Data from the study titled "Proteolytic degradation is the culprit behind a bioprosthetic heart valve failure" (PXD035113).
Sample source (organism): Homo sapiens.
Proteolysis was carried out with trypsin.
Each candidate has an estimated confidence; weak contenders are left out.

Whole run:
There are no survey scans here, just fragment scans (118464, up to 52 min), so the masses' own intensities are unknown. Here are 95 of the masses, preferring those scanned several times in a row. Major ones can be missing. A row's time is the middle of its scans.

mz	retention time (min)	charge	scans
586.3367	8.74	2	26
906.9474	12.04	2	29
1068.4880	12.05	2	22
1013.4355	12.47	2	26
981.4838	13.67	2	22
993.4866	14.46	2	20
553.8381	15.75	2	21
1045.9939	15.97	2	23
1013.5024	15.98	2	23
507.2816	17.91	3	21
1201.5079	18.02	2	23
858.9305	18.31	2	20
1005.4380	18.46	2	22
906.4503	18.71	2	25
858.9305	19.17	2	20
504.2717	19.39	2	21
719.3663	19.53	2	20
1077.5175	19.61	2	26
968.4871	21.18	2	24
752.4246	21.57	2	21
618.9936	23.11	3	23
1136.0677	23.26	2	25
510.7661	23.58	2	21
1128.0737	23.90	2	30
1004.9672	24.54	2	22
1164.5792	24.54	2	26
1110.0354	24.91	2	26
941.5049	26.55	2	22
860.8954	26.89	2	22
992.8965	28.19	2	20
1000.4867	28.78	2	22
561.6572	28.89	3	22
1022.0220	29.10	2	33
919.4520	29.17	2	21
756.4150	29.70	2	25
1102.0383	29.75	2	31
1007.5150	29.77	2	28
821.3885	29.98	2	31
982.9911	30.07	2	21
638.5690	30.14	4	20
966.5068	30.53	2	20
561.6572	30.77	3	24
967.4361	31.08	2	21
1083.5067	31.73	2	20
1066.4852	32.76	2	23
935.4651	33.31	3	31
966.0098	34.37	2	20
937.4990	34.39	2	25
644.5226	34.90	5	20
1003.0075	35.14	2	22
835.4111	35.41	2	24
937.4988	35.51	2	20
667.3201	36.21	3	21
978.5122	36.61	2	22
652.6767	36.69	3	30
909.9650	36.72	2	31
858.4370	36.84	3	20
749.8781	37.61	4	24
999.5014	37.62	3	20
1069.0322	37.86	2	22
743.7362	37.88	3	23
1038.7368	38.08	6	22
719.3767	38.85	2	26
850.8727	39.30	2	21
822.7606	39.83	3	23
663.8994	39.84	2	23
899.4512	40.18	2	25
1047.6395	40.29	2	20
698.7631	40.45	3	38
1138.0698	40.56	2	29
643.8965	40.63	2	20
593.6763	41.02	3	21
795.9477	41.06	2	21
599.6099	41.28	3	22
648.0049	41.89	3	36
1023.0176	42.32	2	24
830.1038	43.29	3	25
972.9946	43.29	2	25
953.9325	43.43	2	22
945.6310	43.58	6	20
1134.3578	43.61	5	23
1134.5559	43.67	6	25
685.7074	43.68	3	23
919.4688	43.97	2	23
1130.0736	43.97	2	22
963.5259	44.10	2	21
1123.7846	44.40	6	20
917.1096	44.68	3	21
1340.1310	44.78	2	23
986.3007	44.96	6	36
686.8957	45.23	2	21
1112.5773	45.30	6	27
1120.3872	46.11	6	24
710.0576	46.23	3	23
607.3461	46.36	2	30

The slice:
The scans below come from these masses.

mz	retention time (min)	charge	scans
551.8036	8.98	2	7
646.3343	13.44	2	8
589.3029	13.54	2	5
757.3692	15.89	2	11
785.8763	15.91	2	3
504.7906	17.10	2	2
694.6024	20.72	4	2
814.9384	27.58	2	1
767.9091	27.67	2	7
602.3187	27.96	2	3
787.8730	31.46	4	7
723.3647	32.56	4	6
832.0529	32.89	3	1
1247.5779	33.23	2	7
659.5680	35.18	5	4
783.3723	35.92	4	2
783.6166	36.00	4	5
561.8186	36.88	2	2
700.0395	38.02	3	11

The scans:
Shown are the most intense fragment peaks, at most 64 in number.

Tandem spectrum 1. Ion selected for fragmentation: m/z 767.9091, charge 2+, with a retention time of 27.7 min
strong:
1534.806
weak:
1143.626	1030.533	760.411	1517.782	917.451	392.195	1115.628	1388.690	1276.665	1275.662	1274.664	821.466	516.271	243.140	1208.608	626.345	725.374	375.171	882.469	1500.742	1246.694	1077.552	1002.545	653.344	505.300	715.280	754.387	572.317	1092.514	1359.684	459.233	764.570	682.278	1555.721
ID: [+57.0215]-IRYYTYLIMNK - 0.50
Peak labels: 375.171 [y3-NH3]; 392.195 [y3]; 459.233 [b6++]; 572.317 [b8++]; 653.344 [b4]; 754.387 [b5]; 882.469 [y7]; 917.451 [b6]; 1002.545 [a7]; 1030.533 [b7]; 1115.628 [a8]; 1143.626 [b8]; 1208.608 [y9]; 1274.664 [b9]; 1275.662 [b9 M+1]; 1276.665 [b9 M+2]; 1388.690 [b10]; 1534.806 [precursor]

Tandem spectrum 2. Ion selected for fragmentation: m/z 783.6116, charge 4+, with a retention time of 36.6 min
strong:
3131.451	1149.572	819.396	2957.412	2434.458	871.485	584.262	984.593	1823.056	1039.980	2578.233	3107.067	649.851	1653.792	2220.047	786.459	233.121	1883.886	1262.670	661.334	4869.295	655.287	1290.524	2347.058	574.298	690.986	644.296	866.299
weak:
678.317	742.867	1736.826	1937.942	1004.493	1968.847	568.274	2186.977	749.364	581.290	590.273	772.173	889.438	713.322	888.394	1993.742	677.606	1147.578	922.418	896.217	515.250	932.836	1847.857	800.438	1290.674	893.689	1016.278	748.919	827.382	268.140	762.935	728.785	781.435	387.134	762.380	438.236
ID: C[+57.0215]SPHLVLSALTSDN[-17.0265]HGATYAFSGTHYWR - 0.30
Peak labels: 584.262 [y15+++]; 644.296 [y10++]; 762.380 [y5]; 819.396 [y6]; 827.382 [y14++]; 888.394 [y7-H2O]; 1039.980 [b20++]; 3131.451 [precursor]

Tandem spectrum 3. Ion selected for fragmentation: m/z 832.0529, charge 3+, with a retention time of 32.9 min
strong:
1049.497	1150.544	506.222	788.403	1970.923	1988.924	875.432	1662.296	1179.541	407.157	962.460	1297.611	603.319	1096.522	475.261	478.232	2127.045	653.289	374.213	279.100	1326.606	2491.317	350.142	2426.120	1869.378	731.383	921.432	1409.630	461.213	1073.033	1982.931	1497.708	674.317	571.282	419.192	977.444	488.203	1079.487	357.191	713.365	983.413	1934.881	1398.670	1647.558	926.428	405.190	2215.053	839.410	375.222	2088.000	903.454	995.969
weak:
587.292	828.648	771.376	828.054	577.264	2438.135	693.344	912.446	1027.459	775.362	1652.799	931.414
ID: DYAGVFSDAGLTFTSSSGQQTAQR - 0.99
Peak labels: 279.100 [b2]; 357.191 [y3-NH3]; 374.213 [y3]; 407.157 [b4]; 475.261 [y4]; 478.232 [a5]; 506.222 [b5]; 603.319 [y5]; 653.289 [b6]; 713.365 [y6-H2O]; 731.383 [y6]; 771.376 [y7-NH3]; 788.403 [y7]; 875.432 [y8]; 912.446 [y18-H2O++]; 921.432 [y18++]; 962.460 [y9]; 983.413 [b10]; 1049.497 [y10]; 1073.033 [y21++]; 1150.544 [y11]; 1179.541 [b12-H2O]; 1297.611 [y12]; 1326.606 [b13-H2O]; 1398.670 [y13]; 1970.923 [y19-H2O]; 1988.924 [y19]; 2088.000 [y20]; 2127.045 [y21-H2O]

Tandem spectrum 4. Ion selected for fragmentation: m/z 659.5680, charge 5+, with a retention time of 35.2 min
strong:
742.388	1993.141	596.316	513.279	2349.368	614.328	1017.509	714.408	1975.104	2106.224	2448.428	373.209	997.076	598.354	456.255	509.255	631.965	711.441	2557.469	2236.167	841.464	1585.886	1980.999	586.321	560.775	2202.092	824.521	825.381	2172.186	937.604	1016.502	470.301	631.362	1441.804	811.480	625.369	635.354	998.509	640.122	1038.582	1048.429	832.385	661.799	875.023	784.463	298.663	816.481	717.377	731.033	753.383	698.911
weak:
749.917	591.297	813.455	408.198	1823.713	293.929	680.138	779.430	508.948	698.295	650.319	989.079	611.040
ID: unidentified

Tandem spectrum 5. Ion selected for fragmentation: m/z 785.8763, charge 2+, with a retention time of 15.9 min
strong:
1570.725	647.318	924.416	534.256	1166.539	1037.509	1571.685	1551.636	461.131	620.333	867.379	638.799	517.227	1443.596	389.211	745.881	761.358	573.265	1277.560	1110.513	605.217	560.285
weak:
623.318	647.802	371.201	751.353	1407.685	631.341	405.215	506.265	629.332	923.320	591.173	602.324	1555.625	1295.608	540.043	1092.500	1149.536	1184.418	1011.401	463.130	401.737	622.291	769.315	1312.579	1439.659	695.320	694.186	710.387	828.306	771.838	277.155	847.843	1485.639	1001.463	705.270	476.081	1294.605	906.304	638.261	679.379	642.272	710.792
ID: unidentified

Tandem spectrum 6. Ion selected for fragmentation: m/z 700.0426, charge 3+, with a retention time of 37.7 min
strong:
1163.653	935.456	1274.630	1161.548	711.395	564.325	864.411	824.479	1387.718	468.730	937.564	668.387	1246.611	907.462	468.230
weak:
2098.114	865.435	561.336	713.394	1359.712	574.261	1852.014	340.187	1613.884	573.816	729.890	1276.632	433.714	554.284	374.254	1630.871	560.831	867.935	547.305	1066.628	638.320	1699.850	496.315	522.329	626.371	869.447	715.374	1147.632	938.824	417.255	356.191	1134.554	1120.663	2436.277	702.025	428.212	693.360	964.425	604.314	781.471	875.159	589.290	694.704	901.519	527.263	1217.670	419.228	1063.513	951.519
ID: RHPYFYAPELLFFAK[+43.0058]R - 0.90
Peak labels: 340.187 [int(PEL)]; 417.255 [y3]; 468.230 [b7++]; 554.284 [b4]; 564.325 [y4]; 573.816 [y9-NH3++]; 711.395 [y5]; 824.479 [y6]; 864.411 [b6]; 907.462 [a7]; 935.456 [b7]; 937.564 [y7]; 1161.548 [b9]; 1163.653 [y9]; 1217.670 [y10-NH3]; 1274.630 [b10]; 1387.718 [b11]; 2098.114 [precursor]

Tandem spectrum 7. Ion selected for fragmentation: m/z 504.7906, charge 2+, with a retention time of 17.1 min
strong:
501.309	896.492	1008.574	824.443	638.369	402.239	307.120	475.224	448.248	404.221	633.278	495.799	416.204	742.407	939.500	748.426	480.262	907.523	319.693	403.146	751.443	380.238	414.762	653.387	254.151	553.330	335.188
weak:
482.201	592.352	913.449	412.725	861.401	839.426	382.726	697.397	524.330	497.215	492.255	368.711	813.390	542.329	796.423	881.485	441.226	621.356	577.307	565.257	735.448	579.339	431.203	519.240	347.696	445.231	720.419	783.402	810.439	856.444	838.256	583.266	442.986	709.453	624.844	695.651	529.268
ID: IAWHVIRN - 0.99
Peak labels: 319.693 [y5++]; 402.239 [y3]; 404.221 [y6-NH3++]; 412.725 [y6++]; 448.248 [y7++]; 501.309 [y4]; 621.356 [y5-NH3]; 638.369 [y5]; 720.419 [b6]; 824.443 [y6]

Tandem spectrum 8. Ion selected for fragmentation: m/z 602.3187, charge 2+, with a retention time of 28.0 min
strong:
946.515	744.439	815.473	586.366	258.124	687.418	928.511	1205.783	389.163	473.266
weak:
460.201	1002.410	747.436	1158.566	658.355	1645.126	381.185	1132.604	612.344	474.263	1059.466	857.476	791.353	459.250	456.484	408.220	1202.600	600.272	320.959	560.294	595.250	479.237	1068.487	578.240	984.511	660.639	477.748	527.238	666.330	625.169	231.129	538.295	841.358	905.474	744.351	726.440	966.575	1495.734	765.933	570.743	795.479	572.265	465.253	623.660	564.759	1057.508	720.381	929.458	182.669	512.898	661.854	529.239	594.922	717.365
ID: AWMAGTLQLGR - 0.99
Peak labels: 258.124 [b2]; 389.163 [b3]; 460.201 [b4]; 465.253 [y9-NH3++]; 586.366 [y5]; 687.418 [y6]; 744.439 [y7]; 815.473 [y8]; 928.511 [y9-H2O]; 946.515 [y9]; 1132.604 [y10]

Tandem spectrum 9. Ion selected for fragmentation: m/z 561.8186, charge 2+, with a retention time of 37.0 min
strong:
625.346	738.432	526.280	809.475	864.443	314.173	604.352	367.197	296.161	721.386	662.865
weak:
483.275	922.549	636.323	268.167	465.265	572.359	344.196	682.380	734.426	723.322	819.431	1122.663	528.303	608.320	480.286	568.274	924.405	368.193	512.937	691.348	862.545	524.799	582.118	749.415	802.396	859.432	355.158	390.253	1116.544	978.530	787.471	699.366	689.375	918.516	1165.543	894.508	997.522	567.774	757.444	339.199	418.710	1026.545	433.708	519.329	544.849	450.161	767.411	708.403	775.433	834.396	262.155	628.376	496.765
ID: EALAIVFFGR - 0.99
Peak labels: 296.161 [b3-H2O]; 314.173 [b3]; 367.197 [b4-H2O]; 480.286 [b5-H2O]; 526.280 [y4]; 608.320 [y5-NH3]; 625.346 [y5]; 738.432 [y6]; 809.475 [y7]; 922.549 [y8]

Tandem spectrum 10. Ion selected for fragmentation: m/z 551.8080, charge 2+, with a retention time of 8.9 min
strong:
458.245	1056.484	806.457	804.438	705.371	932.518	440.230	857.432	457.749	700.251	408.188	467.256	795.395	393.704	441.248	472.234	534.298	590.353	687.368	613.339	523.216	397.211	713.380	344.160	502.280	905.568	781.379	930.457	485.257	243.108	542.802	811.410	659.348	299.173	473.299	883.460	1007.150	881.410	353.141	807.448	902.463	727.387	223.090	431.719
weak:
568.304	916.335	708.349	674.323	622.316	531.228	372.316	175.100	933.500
ID: VAQVDSLKDK - 0.99
Peak labels: 299.173 [b3]; 457.749 [y8-H2O++]; 458.245 [y8-NH3++]; 502.280 [y9++]; 542.802 [precursor-H2O++]; 590.353 [y5]; 687.368 [y6-H2O]; 705.371 [y6]; 713.380 [b7]; 804.438 [y7]; 932.518 [y8]

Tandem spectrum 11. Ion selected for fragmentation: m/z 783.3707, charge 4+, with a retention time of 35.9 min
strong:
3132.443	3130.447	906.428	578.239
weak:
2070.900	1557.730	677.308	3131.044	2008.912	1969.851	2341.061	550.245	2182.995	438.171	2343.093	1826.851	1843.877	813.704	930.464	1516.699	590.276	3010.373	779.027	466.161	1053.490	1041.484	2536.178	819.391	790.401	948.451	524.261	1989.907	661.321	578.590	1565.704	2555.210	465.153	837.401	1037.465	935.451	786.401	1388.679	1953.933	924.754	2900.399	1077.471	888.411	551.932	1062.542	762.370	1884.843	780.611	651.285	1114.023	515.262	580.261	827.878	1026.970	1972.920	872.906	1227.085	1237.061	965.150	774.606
ID: C[+57.0215]SPHLVLS[-18.0106]ALTSDNHGATYAFSGTHYWR - 0.15 / C[+57.0215]SPHLVLSALT[-18.0106]SDNHGATYAFSGTHYWR - 0.15
The fragments leave the site open.
Peak labels for the leading candidate: 524.261 [y3]; 661.321 [y4]; 762.370 [y5]; 819.391 [y6]; 827.878 [b16-NH3++]; 888.411 [y7-H2O]; 906.428 [y7]; 1053.490 [y8]; 1516.699 [y13]; 1826.851 [b18-NH3]; 1843.877 [b18]; 1969.851 [y17]; 1989.907 [b19-NH3]; 2070.900 [y18]; 2536.178 [y23]; 3130.447 [precursor]

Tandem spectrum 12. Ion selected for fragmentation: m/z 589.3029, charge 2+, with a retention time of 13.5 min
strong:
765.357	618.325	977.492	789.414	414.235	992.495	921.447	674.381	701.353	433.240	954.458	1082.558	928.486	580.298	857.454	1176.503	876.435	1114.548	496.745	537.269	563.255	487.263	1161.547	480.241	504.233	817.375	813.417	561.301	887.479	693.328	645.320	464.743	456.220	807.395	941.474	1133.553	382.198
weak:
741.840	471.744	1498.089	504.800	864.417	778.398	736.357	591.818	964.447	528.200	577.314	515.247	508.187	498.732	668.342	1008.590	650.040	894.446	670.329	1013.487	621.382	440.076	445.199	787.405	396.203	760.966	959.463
ID: SLTSDLQAQSK - 0.90
Peak labels: 433.240 [y4]; 480.241 [y9-H2O++]; 504.233 [b5]; 537.269 [y10-NH3++]; 561.301 [y5]; 580.298 [precursor-H2O++]; 674.381 [y6]; 789.414 [y7]; 876.435 [y8]; 959.463 [y9-H2O]; 977.492 [y9]; 1013.487 [b10-H2O]

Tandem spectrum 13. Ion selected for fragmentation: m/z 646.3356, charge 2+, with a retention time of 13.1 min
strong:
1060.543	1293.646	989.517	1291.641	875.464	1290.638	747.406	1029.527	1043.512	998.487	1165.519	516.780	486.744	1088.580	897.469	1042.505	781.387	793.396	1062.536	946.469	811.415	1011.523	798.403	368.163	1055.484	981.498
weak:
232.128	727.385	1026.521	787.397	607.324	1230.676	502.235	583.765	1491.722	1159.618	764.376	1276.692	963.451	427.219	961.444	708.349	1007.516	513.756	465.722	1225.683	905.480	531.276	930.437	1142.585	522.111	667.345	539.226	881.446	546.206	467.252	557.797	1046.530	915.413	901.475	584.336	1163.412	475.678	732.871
ID: YVNKEIQNAVN - 0.99
Peak labels: 232.128 [y2]; 486.744 [b8-NH3++]; 747.406 [b6]; 787.397 [y7]; 875.464 [b7]; 897.469 [y8-H2O]; 989.517 [b8]; 1011.523 [y9-H2O]; 1029.527 [y9]; 1043.512 [b9-NH3]; 1060.543 [b9]; 1142.585 [b10-NH3]; 1159.618 [b10]

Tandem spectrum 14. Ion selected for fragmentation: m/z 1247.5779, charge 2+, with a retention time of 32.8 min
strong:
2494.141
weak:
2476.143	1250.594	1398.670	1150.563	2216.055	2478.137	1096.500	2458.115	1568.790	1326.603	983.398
The same neutral mass as scan 3, in a different charge state and at about the same time. Shared peaks include that scan's b10, y11 and y13.
ID: DYAGVFSDAGLTFTSSSGQQTAQR - 0.60
Peak labels: 983.398 [b10]; 1096.500 [b11]; 1150.563 [y11]; 1326.603 [b13-H2O]; 1398.670 [y13]; 1568.790 [y15]; 2216.055 [y22]

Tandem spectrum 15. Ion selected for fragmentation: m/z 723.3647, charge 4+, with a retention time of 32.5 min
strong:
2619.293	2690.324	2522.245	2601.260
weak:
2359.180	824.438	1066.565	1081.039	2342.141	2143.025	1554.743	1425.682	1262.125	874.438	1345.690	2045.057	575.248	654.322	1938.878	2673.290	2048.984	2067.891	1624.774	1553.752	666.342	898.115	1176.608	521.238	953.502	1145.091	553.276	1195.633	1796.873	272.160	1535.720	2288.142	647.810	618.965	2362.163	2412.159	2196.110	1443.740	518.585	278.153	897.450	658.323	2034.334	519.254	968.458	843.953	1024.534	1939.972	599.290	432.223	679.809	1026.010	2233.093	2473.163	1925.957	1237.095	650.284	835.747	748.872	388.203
ID: SLAPYAQDTQEKLNHQLEGLTFQMK - 0.99
Peak labels: 272.160 [b3]; 278.153 [y2]; 388.203 [y3-H2O]; 553.276 [y4]; 575.248 [int(PYAQD)]; 654.322 [y5]; 658.323 [b12-NH3++]; 666.342 [y11++]; 824.438 [y7]; 843.953 [y14++]; 897.450 [y23+++]; 1066.565 [y9]; 1176.608 [y10-H2O]; 1345.690 [y23++]; 2045.057 [y17]; 2048.984 [b18-H2O]; 2143.025 [y18-NH3]; 2288.142 [y19]; 2342.141 [y20-NH3]; 2359.180 [y20]; 2522.245 [y21]; 2601.260 [y22-H2O]; 2619.293 [y22]; 2673.290 [y23-NH3]; 2690.324 [y23]

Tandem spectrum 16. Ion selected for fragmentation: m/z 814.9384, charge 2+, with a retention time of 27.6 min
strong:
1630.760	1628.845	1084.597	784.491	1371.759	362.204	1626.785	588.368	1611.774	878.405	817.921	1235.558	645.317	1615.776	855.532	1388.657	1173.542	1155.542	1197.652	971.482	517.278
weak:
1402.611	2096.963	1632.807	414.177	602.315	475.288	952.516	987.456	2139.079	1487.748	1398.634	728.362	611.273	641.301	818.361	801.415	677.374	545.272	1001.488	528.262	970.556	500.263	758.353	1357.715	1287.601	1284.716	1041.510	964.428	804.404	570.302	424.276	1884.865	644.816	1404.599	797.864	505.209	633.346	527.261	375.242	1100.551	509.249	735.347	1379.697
ID: WASSINDAPVLISQK - 0.99
Peak labels: 362.204 [y3]; 414.177 [b4-H2O]; 475.288 [y4]; 517.278 [a5]; 527.261 [b5-H2O]; 545.272 [b5]; 588.368 [y5]; 641.301 [b6-H2O]; 677.374 [y13-H2O++]; 784.491 [y7]; 855.532 [y8]; 970.556 [y9]; 1041.510 [b10]; 1084.597 [y10]; 1284.716 [y12]; 1371.759 [y13]

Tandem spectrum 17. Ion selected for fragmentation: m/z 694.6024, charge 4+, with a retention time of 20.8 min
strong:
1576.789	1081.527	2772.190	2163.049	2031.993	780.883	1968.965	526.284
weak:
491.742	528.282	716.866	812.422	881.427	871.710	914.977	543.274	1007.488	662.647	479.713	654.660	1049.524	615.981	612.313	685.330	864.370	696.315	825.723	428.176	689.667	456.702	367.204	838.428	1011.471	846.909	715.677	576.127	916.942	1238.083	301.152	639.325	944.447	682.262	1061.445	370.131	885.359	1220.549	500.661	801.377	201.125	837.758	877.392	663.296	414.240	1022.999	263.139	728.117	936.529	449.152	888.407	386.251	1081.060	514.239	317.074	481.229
ID: SLLSNVEGDNAVPM[+15.9949]QHNNRPTQPLK - 0.20 / SLLSNVEGDNAVP[+15.9949]MQHNNRPTQPLK - 0.10
The fragments leave the site open.
Peak labels for the leading candidate: 201.125 [b2]; 301.152 [int(SNV)]; 838.428 [y14++]; 936.529 [y8-NH3]; 1011.471 [b10-H2O]; 1049.524 [y19-CH4SO++]; 1081.527 [y19++]; 1576.789 [y13]

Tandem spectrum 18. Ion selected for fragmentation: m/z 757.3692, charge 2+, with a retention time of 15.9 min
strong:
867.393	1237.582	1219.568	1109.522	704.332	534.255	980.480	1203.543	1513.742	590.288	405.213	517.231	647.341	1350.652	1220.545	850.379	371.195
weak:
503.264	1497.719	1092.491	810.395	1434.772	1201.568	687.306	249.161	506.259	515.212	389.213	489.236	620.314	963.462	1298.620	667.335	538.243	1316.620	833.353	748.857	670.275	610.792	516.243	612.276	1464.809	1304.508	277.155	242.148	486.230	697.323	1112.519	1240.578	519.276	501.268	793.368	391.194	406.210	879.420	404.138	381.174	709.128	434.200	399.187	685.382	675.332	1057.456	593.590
ID: YLQEIYNSNNQK - 0.99
Peak labels: 242.148 [int(LQ)]; 249.161 [a2]; 277.155 [b2]; 371.195 [int(LQE)]; 389.213 [y3]; 405.213 [b3]; 434.200 [y7++]; 486.230 [y4-NH3]; 506.259 [a4]; 516.243 [b4-H2O]; 517.231 [b4-NH3]; 534.255 [b4]; 590.288 [y5]; 647.341 [b5]; 687.306 [y6-NH3]; 704.332 [y6]; 748.857 [precursor-NH3++]; 793.368 [b6-NH3]; 810.395 [b6]; 867.393 [y7]; 963.462 [y8-NH3]; 980.480 [y8]; 1092.491 [y9-NH3]; 1109.522 [y9]; 1219.568 [y10-H2O]; 1220.545 [y10-NH3]; 1237.582 [y10]; 1350.652 [y11]

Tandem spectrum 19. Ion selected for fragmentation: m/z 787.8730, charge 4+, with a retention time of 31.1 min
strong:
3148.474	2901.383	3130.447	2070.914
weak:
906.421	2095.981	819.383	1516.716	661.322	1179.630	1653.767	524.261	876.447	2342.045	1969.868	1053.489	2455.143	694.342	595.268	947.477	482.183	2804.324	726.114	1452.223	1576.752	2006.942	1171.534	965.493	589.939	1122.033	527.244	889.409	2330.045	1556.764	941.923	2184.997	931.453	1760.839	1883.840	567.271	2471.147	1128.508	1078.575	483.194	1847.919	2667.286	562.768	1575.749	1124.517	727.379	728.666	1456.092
ID: C[+57.0215]SPHLVLSALTSDNHGATYAFSGTHYWR - 0.99
Peak labels: 482.183 [b4]; 524.261 [y3]; 527.244 [y8++]; 562.768 [y9++]; 567.271 [a5]; 589.939 [y15+++]; 595.268 [b5]; 661.322 [y4]; 694.342 [b6]; 728.666 [y19+++]; 819.383 [y6]; 876.447 [b8-H2O]; 889.409 [y7-NH3]; 906.421 [y7]; 931.453 [b18++]; 941.923 [y16++]; 947.477 [b9-H2O]; 965.493 [b9]; 1053.489 [y8]; 1078.575 [b10]; 1122.033 [b21++]; 1124.517 [y9]; 1171.534 [y21++]; 1179.630 [b11]; 1516.716 [y13]; 1653.767 [y14]; 1760.839 [b17]; 1969.868 [y17]; 2006.942 [b19-H2O]; 2070.914 [y18]; 2095.981 [b20]; 2330.045 [b22]; 2342.045 [y21]; 2455.143 [y22]; 2471.147 [b24-NH3]; 2667.286 [y24]; 2804.324 [y25]; 2901.383 [y26]; 3148.474 [precursor]

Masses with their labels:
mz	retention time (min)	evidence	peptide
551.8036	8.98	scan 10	VAQVDSLKDK
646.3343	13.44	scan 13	YVNKEIQNAVN
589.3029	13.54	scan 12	SLTSDLQAQSK
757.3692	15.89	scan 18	YLQEIYNSNNQK
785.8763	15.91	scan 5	no label
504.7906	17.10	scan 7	IAWHVIRN
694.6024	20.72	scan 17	SLLSNVEGDNAVPM[+15.9949]QHNNRPTQPLK (only a guess)
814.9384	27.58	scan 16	WASSINDAPVLISQK
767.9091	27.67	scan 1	[+57.0215]-IRYYTYLIMNK (uncertain)
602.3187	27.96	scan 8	AWMAGTLQLGR
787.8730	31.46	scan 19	C[+57.0215]SPHLVLSALTSDNHGATYAFSGTHYWR
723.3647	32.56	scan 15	SLAPYAQDTQEKLNHQLEGLTFQMK
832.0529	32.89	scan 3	DYAGVFSDAGLTFTSSSGQQTAQR
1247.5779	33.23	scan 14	DYAGVFSDAGLTFTSSSGQQTAQR (uncertain)
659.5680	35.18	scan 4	no label
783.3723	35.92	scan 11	C[+57.0215]SPHLVLS[-18.0106]ALTSDNHGATYAFSGTHYWR (only a guess)
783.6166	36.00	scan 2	C[+57.0215]SPHLVLSALTSDN[-17.0265]HGATYAFSGTHYWR (only a guess)
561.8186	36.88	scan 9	EALAIVFFGR
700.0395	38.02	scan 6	RHPYFYAPELLFFAK[+43.0058]R